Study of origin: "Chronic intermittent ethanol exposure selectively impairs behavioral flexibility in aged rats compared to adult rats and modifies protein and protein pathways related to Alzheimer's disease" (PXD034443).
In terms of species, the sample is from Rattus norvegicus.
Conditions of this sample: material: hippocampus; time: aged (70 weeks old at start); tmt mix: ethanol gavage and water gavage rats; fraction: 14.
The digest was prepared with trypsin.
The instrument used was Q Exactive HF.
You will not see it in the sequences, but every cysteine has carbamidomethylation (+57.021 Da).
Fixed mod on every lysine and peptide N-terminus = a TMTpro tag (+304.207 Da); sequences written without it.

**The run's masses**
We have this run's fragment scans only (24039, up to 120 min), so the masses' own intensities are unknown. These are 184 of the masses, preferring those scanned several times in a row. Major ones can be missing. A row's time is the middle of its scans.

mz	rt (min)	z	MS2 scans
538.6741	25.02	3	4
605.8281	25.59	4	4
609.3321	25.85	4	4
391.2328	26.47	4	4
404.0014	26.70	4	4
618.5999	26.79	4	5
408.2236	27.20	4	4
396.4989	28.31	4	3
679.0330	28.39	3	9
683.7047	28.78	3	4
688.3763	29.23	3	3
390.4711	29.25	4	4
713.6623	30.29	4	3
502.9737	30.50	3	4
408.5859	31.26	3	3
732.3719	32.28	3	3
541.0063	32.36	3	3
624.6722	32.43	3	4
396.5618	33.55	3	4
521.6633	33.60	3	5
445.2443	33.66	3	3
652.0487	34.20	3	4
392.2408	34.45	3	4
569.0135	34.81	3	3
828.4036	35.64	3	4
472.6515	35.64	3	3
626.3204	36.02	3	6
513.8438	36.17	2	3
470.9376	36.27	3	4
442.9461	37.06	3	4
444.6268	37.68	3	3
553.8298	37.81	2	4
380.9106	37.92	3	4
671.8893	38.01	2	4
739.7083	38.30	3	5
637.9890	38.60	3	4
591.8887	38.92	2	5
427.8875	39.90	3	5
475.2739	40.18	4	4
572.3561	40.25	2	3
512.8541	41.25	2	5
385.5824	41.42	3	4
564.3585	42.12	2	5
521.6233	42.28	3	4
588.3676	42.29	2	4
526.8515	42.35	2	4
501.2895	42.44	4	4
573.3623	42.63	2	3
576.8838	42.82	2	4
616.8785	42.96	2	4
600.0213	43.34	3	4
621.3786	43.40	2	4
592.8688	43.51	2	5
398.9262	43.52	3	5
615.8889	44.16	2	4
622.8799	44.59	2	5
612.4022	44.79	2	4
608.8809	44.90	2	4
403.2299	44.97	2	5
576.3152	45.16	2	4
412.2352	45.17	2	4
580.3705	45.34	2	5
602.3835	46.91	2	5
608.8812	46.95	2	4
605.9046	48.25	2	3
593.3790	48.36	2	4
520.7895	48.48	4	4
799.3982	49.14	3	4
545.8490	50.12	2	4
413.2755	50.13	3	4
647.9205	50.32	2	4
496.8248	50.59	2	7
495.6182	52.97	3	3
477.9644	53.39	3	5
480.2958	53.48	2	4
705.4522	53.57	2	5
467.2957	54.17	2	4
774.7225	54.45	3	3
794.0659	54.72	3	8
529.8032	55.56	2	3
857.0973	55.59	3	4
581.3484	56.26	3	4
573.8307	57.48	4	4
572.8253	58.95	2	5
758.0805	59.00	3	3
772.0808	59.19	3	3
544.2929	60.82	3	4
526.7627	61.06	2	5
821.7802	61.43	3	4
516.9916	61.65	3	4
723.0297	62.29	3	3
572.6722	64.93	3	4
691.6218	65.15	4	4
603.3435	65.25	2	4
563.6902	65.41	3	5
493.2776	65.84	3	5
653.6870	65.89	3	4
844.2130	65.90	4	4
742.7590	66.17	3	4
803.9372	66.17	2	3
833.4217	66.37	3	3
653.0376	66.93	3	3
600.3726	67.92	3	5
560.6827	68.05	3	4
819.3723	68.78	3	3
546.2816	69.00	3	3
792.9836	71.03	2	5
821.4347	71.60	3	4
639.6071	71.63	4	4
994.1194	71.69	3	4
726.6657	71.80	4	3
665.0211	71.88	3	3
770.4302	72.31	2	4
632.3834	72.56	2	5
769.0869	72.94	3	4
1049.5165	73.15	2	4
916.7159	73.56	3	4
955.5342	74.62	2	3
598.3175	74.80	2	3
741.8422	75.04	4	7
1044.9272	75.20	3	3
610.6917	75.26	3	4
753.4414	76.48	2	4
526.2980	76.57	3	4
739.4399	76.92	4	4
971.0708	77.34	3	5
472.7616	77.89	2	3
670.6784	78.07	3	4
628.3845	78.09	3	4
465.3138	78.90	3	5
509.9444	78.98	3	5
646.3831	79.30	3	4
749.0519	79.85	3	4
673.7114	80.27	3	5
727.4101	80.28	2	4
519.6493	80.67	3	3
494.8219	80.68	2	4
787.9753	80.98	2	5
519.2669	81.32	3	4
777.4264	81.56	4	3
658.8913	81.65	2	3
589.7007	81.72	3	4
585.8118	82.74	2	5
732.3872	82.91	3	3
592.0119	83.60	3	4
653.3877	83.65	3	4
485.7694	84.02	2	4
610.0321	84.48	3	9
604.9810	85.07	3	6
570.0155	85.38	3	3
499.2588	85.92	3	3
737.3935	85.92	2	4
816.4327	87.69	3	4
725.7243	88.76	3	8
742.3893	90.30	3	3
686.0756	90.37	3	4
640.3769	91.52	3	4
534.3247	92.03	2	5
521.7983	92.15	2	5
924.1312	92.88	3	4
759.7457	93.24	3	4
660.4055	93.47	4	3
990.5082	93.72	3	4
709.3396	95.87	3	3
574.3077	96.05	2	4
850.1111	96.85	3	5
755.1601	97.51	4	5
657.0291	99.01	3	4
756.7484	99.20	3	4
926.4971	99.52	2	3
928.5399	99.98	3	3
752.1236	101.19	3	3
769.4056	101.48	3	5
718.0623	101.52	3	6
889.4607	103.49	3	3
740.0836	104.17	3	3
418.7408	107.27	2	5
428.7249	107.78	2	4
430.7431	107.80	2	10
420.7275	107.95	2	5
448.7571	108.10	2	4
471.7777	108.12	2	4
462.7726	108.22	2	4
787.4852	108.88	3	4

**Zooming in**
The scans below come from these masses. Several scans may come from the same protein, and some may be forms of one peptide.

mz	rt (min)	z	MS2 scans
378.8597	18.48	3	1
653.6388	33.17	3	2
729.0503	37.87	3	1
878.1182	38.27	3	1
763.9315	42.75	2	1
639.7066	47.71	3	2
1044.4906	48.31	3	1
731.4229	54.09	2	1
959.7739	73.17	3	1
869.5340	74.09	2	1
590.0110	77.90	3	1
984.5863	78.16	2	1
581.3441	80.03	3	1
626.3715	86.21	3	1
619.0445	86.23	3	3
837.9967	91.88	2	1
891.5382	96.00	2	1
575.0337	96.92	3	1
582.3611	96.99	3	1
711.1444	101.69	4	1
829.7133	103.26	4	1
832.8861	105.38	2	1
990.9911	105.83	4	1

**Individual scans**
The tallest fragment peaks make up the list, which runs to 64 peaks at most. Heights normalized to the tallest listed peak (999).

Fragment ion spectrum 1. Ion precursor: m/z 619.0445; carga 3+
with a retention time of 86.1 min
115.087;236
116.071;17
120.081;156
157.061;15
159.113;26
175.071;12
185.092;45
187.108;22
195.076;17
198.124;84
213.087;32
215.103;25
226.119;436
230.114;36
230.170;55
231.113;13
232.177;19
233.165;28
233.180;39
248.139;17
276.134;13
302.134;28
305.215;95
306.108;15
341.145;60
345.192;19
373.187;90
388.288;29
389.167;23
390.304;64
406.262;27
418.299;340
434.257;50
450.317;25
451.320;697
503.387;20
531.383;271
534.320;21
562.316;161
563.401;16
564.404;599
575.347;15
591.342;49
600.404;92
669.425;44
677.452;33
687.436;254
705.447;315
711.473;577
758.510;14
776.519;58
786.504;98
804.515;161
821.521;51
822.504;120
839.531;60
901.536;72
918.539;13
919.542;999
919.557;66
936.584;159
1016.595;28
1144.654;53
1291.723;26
Peptide matches: {"LISSVDPQFLK": "99%"}
Ions assigned:
919.542  b(6)+
451.320  y(1)+
564.404  y(2)+
711.473  y(3)+
226.119  PQ internal
418.299  b(1)+
705.447  b(4)+
531.383  b(2)+
687.436  b(4)-H2O+
804.515  b(5)+
936.584  y(5)+
120.081  imm F
822.504  y(4)-NH3+
786.504  b(5)-H2O+
305.215  cleaved tag
600.404  b(3)-H2O+
373.187  PQF internal
198.124  PQ-CO internal
901.536  b(6)-H2O+
919.557  y(5)-NH3+
390.304  a(1)+
839.531  y(4)+
341.145  DPQ internal
776.519  a(5)+
1144.654  b(8)+
821.521  y(4)-H2O+
185.092  DP-CO internal
677.452  a(4)+
213.087  DP internal
302.134  SVD internal
1016.595  b(7)+
1291.723  b(9)+
159.113  SV-CO internal
215.103  VD internal
389.167  SSVD internal
187.108  SV internal
503.387  a(2)+
248.139  QF-CO internal
157.061  SS-H2O internal
276.134  QF internal
175.071  SS internal

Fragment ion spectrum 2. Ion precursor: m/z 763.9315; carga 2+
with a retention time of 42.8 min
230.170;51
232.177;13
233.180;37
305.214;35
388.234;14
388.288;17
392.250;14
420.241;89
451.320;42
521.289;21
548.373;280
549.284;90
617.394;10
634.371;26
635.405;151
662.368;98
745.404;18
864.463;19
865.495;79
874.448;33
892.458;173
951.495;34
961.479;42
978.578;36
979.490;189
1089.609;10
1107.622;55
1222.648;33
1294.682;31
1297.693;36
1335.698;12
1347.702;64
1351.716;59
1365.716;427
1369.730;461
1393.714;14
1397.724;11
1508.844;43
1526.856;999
Peptide matches: {"DELTESPK": "99%"}
Ions assigned:
1526.856  p+
548.373  y(2)+
979.490  b(6)+
892.458  b(5)+
635.405  y(3)+
662.368  b(3)+
549.284  b(2)+
420.241  b(1)+
865.495  y(5)+
1107.622  y(7)+
451.320  y(1)+
961.479  b(6)-H2O+
978.578  y(6)+
305.214  cleaved tag
951.495  a(6)+
874.448  b(5)-H2O+
634.371  a(3)+
521.289  a(2)+
864.463  a(5)+
745.404  b(4)-H2O+
392.250  a(1)+
617.394  y(3)-H2O+
1089.609  y(7)-H2O+

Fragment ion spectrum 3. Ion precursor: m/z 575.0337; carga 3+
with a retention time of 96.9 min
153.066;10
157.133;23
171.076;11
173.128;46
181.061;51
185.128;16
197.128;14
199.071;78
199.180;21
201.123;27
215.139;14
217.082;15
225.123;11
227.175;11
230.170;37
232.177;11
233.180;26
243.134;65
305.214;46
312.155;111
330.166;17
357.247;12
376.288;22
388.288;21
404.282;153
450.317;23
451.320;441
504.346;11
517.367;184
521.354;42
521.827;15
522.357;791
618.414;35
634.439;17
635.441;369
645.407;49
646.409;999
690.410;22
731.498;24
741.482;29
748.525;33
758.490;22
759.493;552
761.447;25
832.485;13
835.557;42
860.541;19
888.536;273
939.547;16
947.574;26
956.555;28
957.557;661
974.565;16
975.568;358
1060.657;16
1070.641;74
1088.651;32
Peptide matches: {"VLELESLLAK": "99%"}
Ions assigned:
646.409  b(3)+
522.357  y(2)+
957.557  b(6)-H2O+
759.493  b(4)+
451.320  y(1)+
635.441  y(3)+
975.568  b(6)+
888.536  b(5)+
517.367  b(2)+
404.282  b(1)+
312.155  LES-H2O internal
199.071  ES-H2O internal
1070.641  b(7)-H2O+
243.134  LE internal
305.214  cleaved tag
173.128  SL-CO internal
835.557  y(5)+
618.414  a(3)+
748.525  y(4)+
1088.651  b(7)+
741.482  b(4)-H2O+
201.123  SL internal
947.574  y(6)-NH3+
731.498  y(4)-NH3+
157.133  LA-CO internal
376.288  a(1)+
199.180  LL-CO internal
860.541  a(5)+
330.166  LES internal
185.128  LA internal
1060.657  y(7)-NH3+
217.082  ES internal
215.139  LE-CO internal
225.123  LE-H2O internal
504.346  y(2)-H2O+
227.175  LL internal

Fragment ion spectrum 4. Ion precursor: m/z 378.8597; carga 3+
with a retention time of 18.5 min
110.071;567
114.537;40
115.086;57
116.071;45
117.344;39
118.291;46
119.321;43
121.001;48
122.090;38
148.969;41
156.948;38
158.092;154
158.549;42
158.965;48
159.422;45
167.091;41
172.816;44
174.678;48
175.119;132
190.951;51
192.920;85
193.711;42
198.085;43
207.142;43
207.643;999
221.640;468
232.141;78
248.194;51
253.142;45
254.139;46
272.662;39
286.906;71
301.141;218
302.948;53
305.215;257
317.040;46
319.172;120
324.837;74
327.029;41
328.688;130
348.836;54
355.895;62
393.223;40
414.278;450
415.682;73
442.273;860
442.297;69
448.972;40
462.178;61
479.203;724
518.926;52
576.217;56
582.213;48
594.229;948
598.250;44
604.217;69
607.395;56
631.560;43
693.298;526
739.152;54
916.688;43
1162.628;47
Peptide matches: {"HVDCSGR": "99%"}
Ions assigned:
594.229  y(5)+
442.273  b(1)+
479.203  y(4)+
110.071  imm H
693.298  y(6)+
221.640  b(1)++
414.278  a(1)+
305.215  cleaved tag
158.092  y(1)-NH3+
175.119  y(1)+
328.688  b(3)++
319.172  y(3)+
232.141  y(2)+
462.178  y(4)-NH3+
576.217  y(5)-H2O+

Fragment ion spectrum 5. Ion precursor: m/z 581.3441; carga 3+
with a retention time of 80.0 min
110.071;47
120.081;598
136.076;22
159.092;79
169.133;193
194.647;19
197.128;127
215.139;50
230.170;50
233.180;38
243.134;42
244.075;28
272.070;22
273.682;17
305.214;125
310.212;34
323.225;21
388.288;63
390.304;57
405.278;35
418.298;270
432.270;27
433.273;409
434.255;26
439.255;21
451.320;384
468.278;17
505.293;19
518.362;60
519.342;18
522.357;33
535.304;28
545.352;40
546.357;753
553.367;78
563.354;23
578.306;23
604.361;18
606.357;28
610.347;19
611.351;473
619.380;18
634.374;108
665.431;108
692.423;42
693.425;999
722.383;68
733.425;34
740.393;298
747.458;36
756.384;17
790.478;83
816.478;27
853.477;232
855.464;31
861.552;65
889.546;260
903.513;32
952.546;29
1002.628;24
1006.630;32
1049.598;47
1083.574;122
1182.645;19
Peptide matches: {"QIFPVLECK": "99%"}
Ions assigned:
693.425  b(3)+
546.357  b(2)+
120.081  imm F
611.351  y(2)+
433.273  b(1)+
451.320  y(1)+
740.393  y(3)+
889.546  b(5)+
853.477  y(4)+
169.133  PV-CO internal
197.128  PV internal
305.214  cleaved tag
665.431  a(3)+
790.478  b(4)+
722.383  y(3)-H2O+
861.552  a(5)+
518.362  a(2)+
215.139  LE-CO internal
1049.598  y(6)+
243.134  LE internal
405.278  a(1)+
310.212  PVL internal
952.546  y(5)+
1002.628  b(6)+
439.255  PVLE internal

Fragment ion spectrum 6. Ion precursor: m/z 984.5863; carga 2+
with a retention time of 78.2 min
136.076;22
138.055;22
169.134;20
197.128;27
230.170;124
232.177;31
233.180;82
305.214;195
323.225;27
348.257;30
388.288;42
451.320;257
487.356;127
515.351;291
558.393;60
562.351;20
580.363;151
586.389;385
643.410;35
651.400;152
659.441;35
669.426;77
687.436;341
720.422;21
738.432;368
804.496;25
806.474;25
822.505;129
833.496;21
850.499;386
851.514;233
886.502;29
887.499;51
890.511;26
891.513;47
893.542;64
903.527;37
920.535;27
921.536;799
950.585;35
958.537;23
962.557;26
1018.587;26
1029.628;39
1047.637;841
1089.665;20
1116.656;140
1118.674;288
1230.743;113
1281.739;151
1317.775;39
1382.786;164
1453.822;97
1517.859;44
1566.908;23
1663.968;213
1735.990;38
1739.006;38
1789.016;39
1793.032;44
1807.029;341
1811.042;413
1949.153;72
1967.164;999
Peptide matches: no reliable match

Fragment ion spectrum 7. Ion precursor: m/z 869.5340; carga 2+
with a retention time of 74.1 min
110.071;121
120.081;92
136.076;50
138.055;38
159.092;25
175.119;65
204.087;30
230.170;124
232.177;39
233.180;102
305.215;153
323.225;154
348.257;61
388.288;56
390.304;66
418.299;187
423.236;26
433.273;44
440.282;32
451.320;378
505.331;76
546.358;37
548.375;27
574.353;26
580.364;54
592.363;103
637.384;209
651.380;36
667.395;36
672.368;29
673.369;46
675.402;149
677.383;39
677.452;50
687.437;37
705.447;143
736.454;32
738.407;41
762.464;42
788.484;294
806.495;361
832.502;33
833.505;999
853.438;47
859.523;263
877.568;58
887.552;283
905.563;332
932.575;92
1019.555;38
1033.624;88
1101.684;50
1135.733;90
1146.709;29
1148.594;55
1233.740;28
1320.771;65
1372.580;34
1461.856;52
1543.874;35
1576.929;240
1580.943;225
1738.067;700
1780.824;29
Peptide matches: {"ISSIALTAPEK": "40%", "SISIALTAPEK": "30%", "something unlisted": "30%"}
Ions assigned for the leading candidate:
1738.067  p+
451.320  y(1)+
418.299  b(1)+
305.215  cleaved tag
705.447  b(4)+
592.363  b(3)+
1033.624  y(7)+
505.331  b(2)+
390.304  a(1)+
1320.771  y(10)+
580.364  y(2)+
677.452  a(4)+
687.437  b(4)-H2O+
1146.709  y(8)+
1233.740  y(9)+
574.353  b(3)-H2O+

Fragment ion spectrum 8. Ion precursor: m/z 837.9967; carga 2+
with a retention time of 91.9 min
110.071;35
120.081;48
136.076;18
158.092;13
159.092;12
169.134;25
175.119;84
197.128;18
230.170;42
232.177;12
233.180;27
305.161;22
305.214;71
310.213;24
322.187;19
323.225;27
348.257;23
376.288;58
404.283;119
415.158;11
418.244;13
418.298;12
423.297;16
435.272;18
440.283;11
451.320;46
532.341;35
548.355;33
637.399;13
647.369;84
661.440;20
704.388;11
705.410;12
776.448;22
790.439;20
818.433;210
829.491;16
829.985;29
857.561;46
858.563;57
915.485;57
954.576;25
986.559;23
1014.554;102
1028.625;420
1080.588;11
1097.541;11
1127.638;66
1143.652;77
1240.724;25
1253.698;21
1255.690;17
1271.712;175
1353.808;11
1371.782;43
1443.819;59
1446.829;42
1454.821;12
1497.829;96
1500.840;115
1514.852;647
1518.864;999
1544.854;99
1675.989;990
Peptide matches: {"VQDGNPVILLFR": "99%"}
Ions assigned:
1028.625  y(9)+
818.433  b(5)+
1271.712  y(11)+
404.283  b(1)+
1014.554  b(7)+
175.119  y(1)+
647.369  b(3)+
1143.652  y(10)+
305.214  cleaved tag
1127.638  b(8)+
376.288  a(1)+
915.485  b(6)+
120.081  imm F
857.561  y(7)+
532.341  b(2)+
548.355  y(4)+
1240.724  b(9)+
954.576  y(8)-NH3+
310.213  PVI internal
986.559  a(7)+
305.161  y(2)-NH3+
1253.698  y(11)-H2O+
661.440  y(5)+
790.439  a(5)+
322.187  y(2)+
435.272  y(3)+
423.297  PVIL internal
829.491  p-NH3++
418.244  y(3)-NH3+
158.092  y(1)-NH3+
415.158  QDGN internal
704.388  b(4)+
1353.808  b(10)+

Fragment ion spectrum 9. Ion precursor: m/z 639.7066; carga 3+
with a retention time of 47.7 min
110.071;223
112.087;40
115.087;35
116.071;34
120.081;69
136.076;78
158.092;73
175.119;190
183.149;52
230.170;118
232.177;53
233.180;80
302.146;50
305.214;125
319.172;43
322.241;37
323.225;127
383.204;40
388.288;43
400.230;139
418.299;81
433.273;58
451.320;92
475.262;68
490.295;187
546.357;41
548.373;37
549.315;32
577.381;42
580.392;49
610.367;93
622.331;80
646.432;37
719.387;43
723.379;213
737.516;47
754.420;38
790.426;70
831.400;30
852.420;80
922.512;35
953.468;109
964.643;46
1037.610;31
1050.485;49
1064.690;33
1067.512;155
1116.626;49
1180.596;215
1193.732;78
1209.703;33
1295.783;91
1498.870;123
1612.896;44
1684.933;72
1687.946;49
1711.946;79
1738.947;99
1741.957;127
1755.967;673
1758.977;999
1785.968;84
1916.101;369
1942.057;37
Peptide matches: {"KLNTETFGVSGR": "99%"}
Ions assigned:
1180.596  y(11)+
723.379  y(7)+
175.119  y(1)+
1067.512  y(10)+
400.230  y(4)-H2O+
305.214  cleaved tag
953.468  y(9)+
1295.783  b(6)+
852.420  y(8)+
622.331  y(6)+
158.092  y(1)-NH3+
120.081  imm F
475.262  y(5)+
302.146  y(3)-NH3+
1050.485  y(10)-NH3+
737.516  b(1)+
964.643  b(3)+
319.172  y(3)+
112.087  imm R-NH3

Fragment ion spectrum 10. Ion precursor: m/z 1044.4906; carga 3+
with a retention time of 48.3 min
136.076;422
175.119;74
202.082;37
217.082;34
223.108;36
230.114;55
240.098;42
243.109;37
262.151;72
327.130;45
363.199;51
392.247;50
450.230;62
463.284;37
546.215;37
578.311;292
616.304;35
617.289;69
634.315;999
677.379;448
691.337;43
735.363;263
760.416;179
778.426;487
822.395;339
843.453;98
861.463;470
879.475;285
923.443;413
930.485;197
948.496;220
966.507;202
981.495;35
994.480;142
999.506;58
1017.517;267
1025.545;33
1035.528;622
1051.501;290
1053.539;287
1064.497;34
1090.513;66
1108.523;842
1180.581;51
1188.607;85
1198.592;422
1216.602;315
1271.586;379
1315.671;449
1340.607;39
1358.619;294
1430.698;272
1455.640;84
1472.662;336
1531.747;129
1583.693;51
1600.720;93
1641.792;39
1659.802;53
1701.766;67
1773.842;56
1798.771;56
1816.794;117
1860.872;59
Peptide matches: {"SADVTTSSYVDTQNSYGGATSTPSSTSR": "99%"}
Ions assigned:
634.315  y(6)+
1108.523  y(12)+
1035.528  b(8)-H2O+
778.426  b(5)+
861.463  b(6)-H2O+
1315.671  b(10)+
677.379  b(4)+
136.076  imm Y
1198.592  b(9)-H2O+
923.443  y(9)+
1271.586  y(13)+
822.395  y(8)+
1472.662  y(15)+
1216.602  b(9)+
1358.619  y(14)+
578.311  b(3)+
1051.501  y(11)+
1053.539  b(8)+
879.475  b(6)+
1430.698  b(11)+
735.363  y(7)+
948.496  b(7)-H2O+
966.507  b(7)+
760.416  b(5)-H2O+
994.480  y(10)+
1531.747  b(12)+
1816.794  y(18)+
1600.720  y(16)+
1188.607  a(9)+
1455.640  y(15)-NH3+
175.119  y(1)+
262.151  y(2)+
617.289  y(6)-NH3+
1701.766  y(17)+
1090.513  y(12)-H2O+
450.230  y(4)+
1860.872  b(15)+
1798.771  y(18)-H2O+
1773.842  b(14)+
230.114  TQ internal
1659.802  b(13)+
1583.693  y(16)-NH3+
363.199  y(3)+
392.247  b(1)+
1340.607  y(14)-H2O+
1641.792  b(13)-H2O+
463.284  b(2)+
243.109  QN internal
202.082  NS internal
616.304  y(6)-H2O+
217.082  DT internal
1025.545  a(8)+

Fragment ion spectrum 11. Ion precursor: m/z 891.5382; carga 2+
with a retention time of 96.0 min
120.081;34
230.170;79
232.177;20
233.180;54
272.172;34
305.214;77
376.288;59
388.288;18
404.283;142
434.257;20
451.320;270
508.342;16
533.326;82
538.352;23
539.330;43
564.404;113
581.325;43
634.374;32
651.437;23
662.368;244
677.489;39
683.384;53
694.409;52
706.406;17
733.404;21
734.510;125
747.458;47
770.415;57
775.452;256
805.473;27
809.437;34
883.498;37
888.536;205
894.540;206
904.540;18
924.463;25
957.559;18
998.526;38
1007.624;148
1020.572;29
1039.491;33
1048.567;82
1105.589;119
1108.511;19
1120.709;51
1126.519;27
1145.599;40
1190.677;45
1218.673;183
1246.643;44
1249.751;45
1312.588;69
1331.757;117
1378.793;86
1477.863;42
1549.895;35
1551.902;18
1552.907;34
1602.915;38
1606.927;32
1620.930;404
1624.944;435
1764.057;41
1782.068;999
Peptide matches: {"VEEIICGLIK": "99%"}
Ions assigned:
1782.068  p+
451.320  y(1)+
775.452  b(4)+
662.368  b(3)+
894.540  y(5)+
888.536  b(5)+
1218.673  b(8)+
1007.624  y(6)+
404.283  b(1)+
734.510  y(4)+
1105.589  b(7)+
1331.757  b(9)+
564.404  y(2)+
1378.793  y(9)+
533.326  b(2)+
1048.567  b(6)+
305.214  cleaved tag
376.288  a(1)+
1120.709  y(7)+
747.458  a(4)+
1190.677  a(8)+
1249.751  y(8)+
677.489  y(3)+
634.374  a(3)+
1020.572  a(6)+

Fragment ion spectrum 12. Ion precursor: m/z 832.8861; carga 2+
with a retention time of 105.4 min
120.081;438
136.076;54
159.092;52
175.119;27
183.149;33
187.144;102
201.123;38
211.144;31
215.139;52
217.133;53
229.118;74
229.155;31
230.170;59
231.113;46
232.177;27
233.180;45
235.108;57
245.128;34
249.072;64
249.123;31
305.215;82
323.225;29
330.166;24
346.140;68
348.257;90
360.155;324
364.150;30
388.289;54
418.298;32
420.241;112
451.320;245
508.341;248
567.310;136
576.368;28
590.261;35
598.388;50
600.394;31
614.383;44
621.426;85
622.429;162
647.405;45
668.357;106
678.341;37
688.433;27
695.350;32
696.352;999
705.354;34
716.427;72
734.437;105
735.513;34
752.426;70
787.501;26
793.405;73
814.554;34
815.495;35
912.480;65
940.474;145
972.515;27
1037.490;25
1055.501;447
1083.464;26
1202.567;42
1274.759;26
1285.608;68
Peptide matches: {"DFEPFDFTLDD": "99%"}
Ions assigned:
696.352  b(3)+
1055.501  b(6)+
120.081  imm F
360.155  PFD internal
940.474  b(5)+
567.310  b(2)+
420.241  b(1)+
668.357  a(3)+
187.144  TL-CO internal
305.215  cleaved tag
229.118  LD internal
793.405  b(4)+
346.140  DFT-H2O internal
1285.608  b(8)-H2O+
912.480  a(5)+
249.072  y(2)+
217.133  PF-CO internal
215.139  TL internal
231.113  FT-H2O internal
1202.567  b(7)+
201.123  LD-CO internal
678.341  b(3)-H2O+
245.128  PF internal
249.123  FT internal
364.150  DFT internal
1037.490  b(6)-H2O+
330.166  TLD internal

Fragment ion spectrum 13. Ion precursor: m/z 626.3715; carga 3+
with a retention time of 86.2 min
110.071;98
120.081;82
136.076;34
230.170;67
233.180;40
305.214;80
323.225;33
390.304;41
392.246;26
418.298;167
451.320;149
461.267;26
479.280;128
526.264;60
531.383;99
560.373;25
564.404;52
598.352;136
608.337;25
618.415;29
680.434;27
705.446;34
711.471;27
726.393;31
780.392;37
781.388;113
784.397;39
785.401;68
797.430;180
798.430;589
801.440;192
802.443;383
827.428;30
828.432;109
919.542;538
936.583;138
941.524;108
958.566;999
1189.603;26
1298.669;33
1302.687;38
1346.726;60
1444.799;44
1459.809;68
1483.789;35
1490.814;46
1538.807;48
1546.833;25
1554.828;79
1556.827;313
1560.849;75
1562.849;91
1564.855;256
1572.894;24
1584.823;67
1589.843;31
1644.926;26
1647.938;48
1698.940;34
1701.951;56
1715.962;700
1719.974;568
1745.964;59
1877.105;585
Against scan 1, this peptide measures about 21.98 Da heavier. Shared peaks include that scan's b(1)+, b(2)+, b(4)+, y(1)+, y(2)+, y(3)+ and y(5)+. Moved by the same mass: that scan's b(6)+ to 941.524.
Peptide matches: {"LISSVDPQFLK + a sodium ion in place of a proton (+21.982 Da) (site open)": "75%", "something unlisted": "25%"}
Ions assigned:
1877.105  p+
418.298  b(1)+
451.320  y(1)+
936.583  y(5)+
941.524  b(6)+
531.383  b(2)+
120.081  imm F
305.214  cleaved tag
1459.809  y(10)+
1346.726  y(9)+
564.404  y(2)+
390.304  a(1)+
705.446  b(4)+
618.415  b(3)+
711.471  y(3)+

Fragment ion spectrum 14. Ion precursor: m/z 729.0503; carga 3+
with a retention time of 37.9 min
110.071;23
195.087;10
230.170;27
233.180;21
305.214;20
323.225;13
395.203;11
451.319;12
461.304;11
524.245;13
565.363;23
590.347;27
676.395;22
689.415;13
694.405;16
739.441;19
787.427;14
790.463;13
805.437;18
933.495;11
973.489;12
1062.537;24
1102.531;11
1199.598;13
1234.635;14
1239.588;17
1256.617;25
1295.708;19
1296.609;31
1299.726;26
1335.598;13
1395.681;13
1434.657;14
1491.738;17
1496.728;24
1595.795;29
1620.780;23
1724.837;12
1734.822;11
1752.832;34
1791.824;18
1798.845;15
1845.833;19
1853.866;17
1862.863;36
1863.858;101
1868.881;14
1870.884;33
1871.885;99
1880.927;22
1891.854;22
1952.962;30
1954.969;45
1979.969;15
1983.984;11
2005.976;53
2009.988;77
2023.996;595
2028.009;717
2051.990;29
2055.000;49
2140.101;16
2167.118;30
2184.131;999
Peptide matches: {"GVEVTVGHEQEEGGK plus a sodium ion in place of a proton (+21.982 Da), site not determined": "40%", "something unlisted": "60%"}
Ions assigned:
1296.609  y(9)+
1595.795  y(12)+
590.347  b(3)+
1496.728  y(11)+
110.071  imm H
565.363  y(3)+
1620.780  b(12)+
676.395  y(4)-H2O+
305.214  cleaved tag
805.437  y(5)-H2O+
1239.588  y(8)+
1491.738  b(11)+
694.405  y(4)+
1234.635  b(9)+
790.463  b(5)+
1395.681  y(10)+
689.415  b(4)+
451.319  y(1)+
1724.837  y(13)+
933.495  y(6)-H2O+
461.304  b(2)+
1102.531  y(7)+
1734.822  b(14)+

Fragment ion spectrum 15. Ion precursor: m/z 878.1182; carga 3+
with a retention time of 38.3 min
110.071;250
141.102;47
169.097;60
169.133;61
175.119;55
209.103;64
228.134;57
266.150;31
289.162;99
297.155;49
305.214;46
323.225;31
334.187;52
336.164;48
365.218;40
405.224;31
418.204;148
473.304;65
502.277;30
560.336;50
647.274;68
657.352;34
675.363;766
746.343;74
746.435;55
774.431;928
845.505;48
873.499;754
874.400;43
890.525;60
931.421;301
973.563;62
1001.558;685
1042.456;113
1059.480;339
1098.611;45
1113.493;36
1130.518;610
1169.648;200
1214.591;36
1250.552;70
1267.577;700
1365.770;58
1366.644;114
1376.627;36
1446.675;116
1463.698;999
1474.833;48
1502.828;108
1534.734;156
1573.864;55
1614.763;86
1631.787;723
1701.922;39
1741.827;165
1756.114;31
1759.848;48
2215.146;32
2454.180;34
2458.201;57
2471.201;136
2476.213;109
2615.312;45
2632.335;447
Peptide matches: {"PASDVVQPAPVHAQGQVNDENR": "99%"}
Ions assigned:
1463.698  y(13)+
774.431  b(5)+
675.363  b(4)+
873.499  b(6)+
1631.787  y(15)+
1267.577  y(11)+
1001.558  b(7)+
1130.518  y(10)+
2632.335  p+
1059.480  y(9)+
931.421  y(8)+
110.071  imm H
1169.648  b(9)+
1741.827  y(16)-H2O+
1534.734  y(14)+
418.204  y(3)+
1446.675  y(13)-NH3+
1366.644  y(12)+
1042.456  y(9)-NH3+
1502.828  b(12)+
289.162  y(2)+
1614.763  y(15)-NH3+
746.343  y(6)+
1250.552  y(11)-NH3+
647.274  y(5)+
473.304  b(2)+
209.103  HA internal
973.563  a(7)+
169.097  PA internal
1365.770  b(11)+
228.134  VQ internal
1573.864  b(13)+
175.119  y(1)+
746.435  a(5)+
334.187  PVH internal
560.336  b(3)+
297.155  QPA internal
845.505  a(6)+
1759.848  y(16)+
1474.833  a(12)+
141.102  PA-CO internal
305.214  cleaved tag
1098.611  b(8)+
874.400  y(7)+
365.218  PAPV internal
1701.922  b(14)+
1113.493  y(10)-NH3+
657.352  b(4)-H2O+
2215.146  b(19)+
266.150  PAP internal
405.224  APVH internal
502.277  PAPVH internal

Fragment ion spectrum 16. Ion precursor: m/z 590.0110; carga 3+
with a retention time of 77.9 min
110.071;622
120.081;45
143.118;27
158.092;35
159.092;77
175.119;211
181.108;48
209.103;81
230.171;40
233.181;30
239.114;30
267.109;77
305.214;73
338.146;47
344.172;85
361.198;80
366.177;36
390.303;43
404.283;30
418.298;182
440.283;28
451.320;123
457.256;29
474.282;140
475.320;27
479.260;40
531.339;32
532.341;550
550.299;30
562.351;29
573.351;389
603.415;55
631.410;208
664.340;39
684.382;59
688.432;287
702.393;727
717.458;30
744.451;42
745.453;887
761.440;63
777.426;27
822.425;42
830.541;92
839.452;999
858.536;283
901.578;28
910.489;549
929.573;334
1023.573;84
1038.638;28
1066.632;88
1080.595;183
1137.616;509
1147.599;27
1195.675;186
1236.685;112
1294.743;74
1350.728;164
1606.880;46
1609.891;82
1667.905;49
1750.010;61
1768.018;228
Peptide matches: {"LNVGGLAHEVLWR": "99%"}
Ions assigned:
839.452  y(6)+
745.453  b(5)+
702.393  y(5)+
110.071  imm H
532.341  b(2)+
910.489  y(7)+
1137.616  y(10)+
573.351  y(4)+
929.573  b(7)+
688.432  b(4)+
858.536  b(6)+
1768.018  p+
175.119  y(1)+
631.410  b(3)+
1195.675  b(9)+
1080.595  y(9)+
418.298  b(1)+
1350.728  y(12)+
474.282  y(3)+
1236.685  y(11)+
830.541  a(6)+
1066.632  b(8)+
344.172  y(2)-NH3+
1023.573  y(8)+
209.103  AH internal
361.198  y(2)+
267.109  HE internal
159.092  imm W
1294.743  b(10)+
305.214  cleaved tag
684.382  y(5)-H2O+
603.415  a(3)+
181.108  AH-CO internal
338.146  AHE internal
390.303  a(1)+
822.425  y(6)-NH3+
479.260  HEVL internal
366.177  HEV internal
158.092  y(1)-NH3+
717.458  a(5)+
239.114  HE-CO internal
457.256  y(3)-NH3+
1038.638  a(8)+
901.578  a(7)+

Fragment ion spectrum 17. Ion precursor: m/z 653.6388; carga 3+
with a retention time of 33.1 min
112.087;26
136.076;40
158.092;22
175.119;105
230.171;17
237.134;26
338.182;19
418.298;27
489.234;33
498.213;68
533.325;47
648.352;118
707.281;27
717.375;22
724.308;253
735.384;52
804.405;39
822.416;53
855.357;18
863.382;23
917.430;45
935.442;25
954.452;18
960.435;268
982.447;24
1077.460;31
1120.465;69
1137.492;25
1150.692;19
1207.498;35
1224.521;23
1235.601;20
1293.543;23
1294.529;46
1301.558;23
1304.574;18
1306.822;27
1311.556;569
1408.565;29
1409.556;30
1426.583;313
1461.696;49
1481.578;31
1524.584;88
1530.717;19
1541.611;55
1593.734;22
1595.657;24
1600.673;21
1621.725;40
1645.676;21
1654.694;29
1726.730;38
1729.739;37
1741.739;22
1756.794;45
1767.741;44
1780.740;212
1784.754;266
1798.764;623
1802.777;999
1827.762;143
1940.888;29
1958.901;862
Peptide matches: {"LDDSSCPRPECYR": "99%"}
Ions assigned:
1958.901  p+
1311.556  y(10)+
1426.583  y(11)+
960.435  y(7)-NH3+
724.308  y(5)+
648.352  b(3)+
175.119  y(1)+
1524.584  y(12)-NH3+
1120.465  y(8)-NH3+
498.213  y(3)+
1541.611  y(12)+
822.416  b(5)+
735.384  b(4)+
1461.696  b(10)+
533.325  b(2)+
1294.529  y(10)-NH3+
136.076  imm Y
1621.725  b(11)+
804.405  b(5)-H2O+
1207.498  y(9)-NH3+
489.234  y(7)++
1409.556  y(11)-NH3+
1408.565  y(11)-H2O+
707.281  y(5)-NH3+
418.298  b(1)+
112.087  imm R-NH3
1137.492  y(8)+
982.447  b(6)+
1293.543  y(10)-H2O+
1224.521  y(9)+
863.382  y(6)-NH3+
1593.734  a(11)+
717.375  b(4)-H2O+
158.092  y(1)-NH3+
1235.601  b(8)+
338.182  y(2)+
954.452  a(6)+

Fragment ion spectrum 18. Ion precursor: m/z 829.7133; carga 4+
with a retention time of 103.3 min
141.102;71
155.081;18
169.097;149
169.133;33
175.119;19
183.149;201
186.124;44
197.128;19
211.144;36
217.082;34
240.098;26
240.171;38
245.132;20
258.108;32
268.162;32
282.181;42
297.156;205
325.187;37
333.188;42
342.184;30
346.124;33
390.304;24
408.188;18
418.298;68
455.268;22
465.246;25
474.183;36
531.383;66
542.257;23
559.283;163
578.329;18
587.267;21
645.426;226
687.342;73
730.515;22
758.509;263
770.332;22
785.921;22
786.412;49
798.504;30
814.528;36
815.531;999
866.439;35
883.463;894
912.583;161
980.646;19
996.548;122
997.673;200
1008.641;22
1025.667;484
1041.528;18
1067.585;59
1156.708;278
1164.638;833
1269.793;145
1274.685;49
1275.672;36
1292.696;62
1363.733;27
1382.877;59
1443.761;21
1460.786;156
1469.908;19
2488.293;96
Peptide matches: {"IINLGPIMLISEEQPAQPALPVQPEGTR": "99%"}
Ions assigned:
815.531  b(5)+
883.463  y(8)+
1164.638  y(11)+
1025.667  b(7)+
1156.708  b(8)+
758.509  b(4)+
645.426  b(3)+
297.156  QPA internal
183.149  PI-CO internal
997.673  a(7)+
559.283  y(5)+
912.583  b(6)+
1460.786  y(14)+
169.097  PA internal
1269.793  b(9)+
996.548  y(9)+
687.342  y(6)+
141.102  PA-CO internal
418.298  b(1)+
531.383  b(2)+
1292.696  y(12)+
1382.877  b(10)+
1067.585  y(10)+
1274.685  y(12)-H2O+
786.412  y(7)+
333.188  y(3)+
282.181  PAL internal
325.187  PVQ internal
474.183  SEEQ internal
1275.672  y(12)-NH3+
211.144  PI internal
866.439  y(8)-NH3+
217.082  SE internal
169.133  PV-CO internal
346.124  SEE internal
258.108  EQ internal
798.504  b(5)-NH3+
342.184  PIM internal
1363.733  y(13)+
240.098  EQ-H2O internal
465.246  PAQPA internal
390.304  a(1)+
542.257  y(5)-NH3+
455.268  PIML internal
1008.641  b(7)-NH3+
785.921  y(15)-H2O++
730.515  a(4)+
1443.761  y(14)-NH3+
245.132  IM internal
197.128  PV internal
1469.908  b(11)+
175.119  y(1)+
578.329  PAQPAL internal
155.081  GP internal

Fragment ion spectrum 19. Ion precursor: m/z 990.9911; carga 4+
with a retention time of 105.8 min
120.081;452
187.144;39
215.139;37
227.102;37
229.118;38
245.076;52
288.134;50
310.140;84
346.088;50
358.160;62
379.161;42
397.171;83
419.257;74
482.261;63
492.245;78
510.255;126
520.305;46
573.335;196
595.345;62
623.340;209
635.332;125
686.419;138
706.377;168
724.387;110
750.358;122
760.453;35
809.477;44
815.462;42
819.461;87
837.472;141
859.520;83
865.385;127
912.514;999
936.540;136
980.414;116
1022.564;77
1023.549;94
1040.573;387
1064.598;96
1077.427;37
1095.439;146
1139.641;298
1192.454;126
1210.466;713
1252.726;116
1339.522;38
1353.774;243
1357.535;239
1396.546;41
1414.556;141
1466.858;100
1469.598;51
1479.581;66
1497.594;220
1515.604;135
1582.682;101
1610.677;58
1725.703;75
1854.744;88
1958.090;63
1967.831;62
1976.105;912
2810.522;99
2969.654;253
Peptide matches: {"NTDDDDDDFGTIDELPPDSLITLVQPELPTLSR": "99%"}
Ions assigned:
912.514  y(8)+
1976.105  y(18)+
1210.466  b(8)+
120.081  imm F
1040.573  y(9)+
1139.641  y(10)+
1353.774  y(12)+
1357.535  b(9)+
1497.594  b(11)-H2O+
623.340  PPDSLI internal
573.335  y(5)+
1095.439  b(7)+
1414.556  b(10)+
686.419  y(6)+
1515.604  b(11)+
865.385  b(5)+
510.255  PPDSL internal
1192.454  b(8)-H2O+
635.332  b(3)+
750.358  b(4)+
980.414  b(6)+
1252.726  y(11)+
1466.858  y(13)+
1023.549  y(9)-NH3+
1854.744  b(14)-H2O+
310.140  PPD internal
397.171  PPDS internal
1022.564  y(9)-H2O+
1725.703  b(13)-H2O+
419.257  b(1)+
1958.090  y(18)-H2O+
358.160  IDE internal
1967.831  b(15)-H2O+
1610.677  b(12)-H2O+
245.076  DE internal
346.088  DDD internal
520.305  b(2)+
815.462  y(7)+
1396.546  b(10)-H2O+
187.144  TI-CO internal
1339.522  b(9)-H2O+
229.118  ID internal
215.139  TI internal
227.102  PE internal
1077.427  b(7)-H2O+

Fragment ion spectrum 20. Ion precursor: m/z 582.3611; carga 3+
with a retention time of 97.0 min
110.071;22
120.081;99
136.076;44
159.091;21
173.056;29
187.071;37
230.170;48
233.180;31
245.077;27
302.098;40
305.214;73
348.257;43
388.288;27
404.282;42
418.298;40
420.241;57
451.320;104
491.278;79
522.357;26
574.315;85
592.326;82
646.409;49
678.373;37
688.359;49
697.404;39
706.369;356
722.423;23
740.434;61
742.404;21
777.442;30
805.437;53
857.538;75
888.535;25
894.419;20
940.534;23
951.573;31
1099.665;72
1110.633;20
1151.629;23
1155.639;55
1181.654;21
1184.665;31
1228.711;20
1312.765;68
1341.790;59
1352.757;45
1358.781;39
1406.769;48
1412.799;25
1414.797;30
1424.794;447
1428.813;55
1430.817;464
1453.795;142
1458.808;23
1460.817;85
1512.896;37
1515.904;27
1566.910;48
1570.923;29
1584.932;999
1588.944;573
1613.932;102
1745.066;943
Peptide matches: no reliable match

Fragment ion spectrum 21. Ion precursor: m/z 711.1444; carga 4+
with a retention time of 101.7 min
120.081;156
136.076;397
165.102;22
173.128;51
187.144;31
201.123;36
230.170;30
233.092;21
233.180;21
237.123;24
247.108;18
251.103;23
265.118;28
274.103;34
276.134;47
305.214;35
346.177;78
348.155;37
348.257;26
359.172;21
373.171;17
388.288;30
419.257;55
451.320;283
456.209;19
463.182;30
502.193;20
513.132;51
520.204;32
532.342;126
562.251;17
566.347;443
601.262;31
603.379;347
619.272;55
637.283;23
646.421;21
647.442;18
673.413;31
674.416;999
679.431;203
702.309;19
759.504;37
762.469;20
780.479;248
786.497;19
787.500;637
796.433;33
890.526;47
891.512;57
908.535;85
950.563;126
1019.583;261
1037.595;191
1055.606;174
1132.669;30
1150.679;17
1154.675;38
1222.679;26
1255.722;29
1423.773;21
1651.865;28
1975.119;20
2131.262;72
Peptide matches: {"NLAALYSIGDTYTVFQTLDK": "99%"}
Ions assigned:
674.416  b(4)+
787.500  b(5)+
566.347  y(2)+
136.076  imm Y
603.379  b(3)+
451.320  y(1)+
1019.583  b(7)-H2O+
780.479  y(4)+
679.431  y(3)+
1037.595  b(7)+
1055.606  y(6)+
120.081  imm F
532.342  b(2)+
950.563  b(6)+
908.535  y(5)+
891.512  y(5)-NH3+
419.257  b(1)+
173.128  SI-CO internal
276.134  FQ internal
890.526  y(5)-H2O+
1154.675  y(7)+
759.504  a(5)+
201.123  SI internal
305.214  cleaved tag
274.103  GDT internal
1132.669  b(8)-H2O+
1255.722  y(8)+
265.118  TY internal
237.123  TY-CO internal
251.103  YS internal
1423.773  b(11)+
646.421  a(4)+
233.092  YS-H2O internal
762.469  y(4)-H2O+
247.108  TY-H2O internal
1150.679  b(8)+
373.171  SIGD internal

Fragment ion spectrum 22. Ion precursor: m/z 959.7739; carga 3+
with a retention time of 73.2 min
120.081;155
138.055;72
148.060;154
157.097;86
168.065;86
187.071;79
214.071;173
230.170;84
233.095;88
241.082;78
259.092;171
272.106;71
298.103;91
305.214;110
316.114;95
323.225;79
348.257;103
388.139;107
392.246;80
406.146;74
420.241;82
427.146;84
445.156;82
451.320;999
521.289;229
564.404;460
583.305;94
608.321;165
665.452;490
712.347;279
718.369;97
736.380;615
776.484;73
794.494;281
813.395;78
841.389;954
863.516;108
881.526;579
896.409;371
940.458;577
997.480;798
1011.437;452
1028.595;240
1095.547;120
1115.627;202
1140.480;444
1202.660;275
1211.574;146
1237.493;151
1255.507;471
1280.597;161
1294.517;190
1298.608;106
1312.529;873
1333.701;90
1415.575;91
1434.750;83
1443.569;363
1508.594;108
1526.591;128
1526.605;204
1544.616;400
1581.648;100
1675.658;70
Peptide matches: {"SESQCDEDGMTMSSFSETLK": "99%"}
Ions assigned:
451.320  y(1)+
1312.529  b(9)+
736.380  b(4)+
881.526  y(5)+
665.452  y(3)+
1255.507  b(8)+
564.404  y(2)+
1011.437  b(6)+
1140.480  b(7)+
1544.616  b(11)+
896.409  b(5)+
1443.569  b(10)+
794.494  y(4)+
1202.660  y(8)+
1028.595  y(6)+
521.289  b(2)+
1526.605  b(11)-H2O+
1115.627  y(7)+
1294.517  b(9)-H2O+
608.321  b(3)+
120.081  imm F
1237.493  b(8)-H2O+
305.214  cleaved tag
863.516  y(5)-H2O+
718.369  b(4)-H2O+
1415.575  a(10)+
1333.701  y(9)+
233.095  MT internal
1434.750  y(10)+
392.246  b(1)+
776.484  y(4)-H2O+
1675.658  b(12)+

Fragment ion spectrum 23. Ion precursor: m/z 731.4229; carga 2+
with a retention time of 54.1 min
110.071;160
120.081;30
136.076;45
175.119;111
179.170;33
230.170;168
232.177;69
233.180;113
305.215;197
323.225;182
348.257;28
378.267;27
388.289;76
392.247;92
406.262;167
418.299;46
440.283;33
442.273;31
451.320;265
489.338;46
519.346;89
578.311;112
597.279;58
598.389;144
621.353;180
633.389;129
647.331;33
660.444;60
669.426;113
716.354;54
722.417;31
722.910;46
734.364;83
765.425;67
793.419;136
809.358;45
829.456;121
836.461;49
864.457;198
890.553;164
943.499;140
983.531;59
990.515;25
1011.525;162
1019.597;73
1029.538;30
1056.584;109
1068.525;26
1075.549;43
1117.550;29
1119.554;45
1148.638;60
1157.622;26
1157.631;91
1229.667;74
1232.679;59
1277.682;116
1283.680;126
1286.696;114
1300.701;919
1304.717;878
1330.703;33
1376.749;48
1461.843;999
Peptide matches: {"TLNCAFK": "99%"}
Ions assigned:
1461.843  p+
451.320  y(1)+
864.457  b(5)+
305.215  cleaved tag
406.262  b(1)+
1011.525  b(6)+
598.389  y(2)+
943.499  y(5)+
793.419  b(4)+
633.389  b(3)+
829.456  y(4)+
669.426  y(3)+
1056.584  y(6)+
519.346  b(2)+
765.425  a(4)+
983.531  a(6)+
836.461  a(5)+
722.910  p-NH3++
722.417  p-H2O++
120.081  imm F
378.267  a(1)+

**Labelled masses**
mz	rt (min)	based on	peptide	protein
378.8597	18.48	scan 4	HVDCSGR	Omg
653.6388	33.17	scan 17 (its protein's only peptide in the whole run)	LDDSSCPRPECYR	Eif2s3y (rests on one peptide)
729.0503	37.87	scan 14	GVEVTVGHEQEEGGK with a sodium ion in place of a proton (+21.982 Da); the site is not settled (only a guess)	ES1 protein homolog, mitochondrial (P56571), if the peptide is right
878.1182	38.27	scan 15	PASDVVQPAPVHAQGQVNDENR	Lsm14b
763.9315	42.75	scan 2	DELTESPK	Serbp1
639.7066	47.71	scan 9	KLNTETFGVSGR	Lsm14b
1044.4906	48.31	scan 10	SADVTTSSYVDTQNSYGGATSTPSSTSR	Tsc1
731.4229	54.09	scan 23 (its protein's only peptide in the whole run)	TLNCAFK	Dop1b (rests on one peptide)
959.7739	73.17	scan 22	SESQCDEDGMTMSSFSETLK	Tsc1
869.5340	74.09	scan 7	ISSIALTAPEK (only a guess)	-
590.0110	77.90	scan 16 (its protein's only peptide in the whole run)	LNVGGLAHEVLWR	Kcnb1 (rests on one peptide)
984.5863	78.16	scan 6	no label	-
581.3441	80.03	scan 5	QIFPVLECK	Supv3l1
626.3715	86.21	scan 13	LISSVDPQFLK + a sodium ion in place of a proton (+21.982 Da) (site open) (uncertain)	Pbdc1, if the peptide is right
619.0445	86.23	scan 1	LISSVDPQFLK	Pbdc1
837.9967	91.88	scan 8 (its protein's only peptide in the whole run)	VQDGNPVILLFR	Aaas (rests on one peptide)
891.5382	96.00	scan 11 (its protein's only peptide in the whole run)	VEEIICGLIK	Nt5c3a (rests on one peptide)
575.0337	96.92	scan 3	VLELESLLAK	Tsc1
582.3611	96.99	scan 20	no label	-
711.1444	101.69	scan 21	NLAALYSIGDTYTVFQTLDK	Heatr5b
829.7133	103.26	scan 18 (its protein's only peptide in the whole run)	IINLGPIMLISEEQPAQPALPVQPEGTR	Pip4p2 (rests on one peptide)
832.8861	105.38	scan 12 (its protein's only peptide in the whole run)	DFEPFDFTLDD	Cwf19l1 (rests on one peptide)
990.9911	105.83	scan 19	NTDDDDDDFGTIDELPPDSLITLVQPELPTLSR	Heatr5b

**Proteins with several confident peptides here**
- Scans 3, 10 and 22: 3 peptides of Hamartin (Tsc1, Q9Z136). These scans cover residues 289-316, 909-918 and 1097-1116 of its 1163 residues.
- Scans 9 and 15: 2 peptides of LSM family member 14B (Lsm14b, A0A0G2JZY0). These scans cover residues 328-349 and 472-483 of its 517 residues.
- Scans 19 and 21: 2 peptides of HEAT repeat containing 5B (Heatr5b, A0ABK0LGW6). These scans cover residues 83-102 and 1458-1490 of its 2078 residues.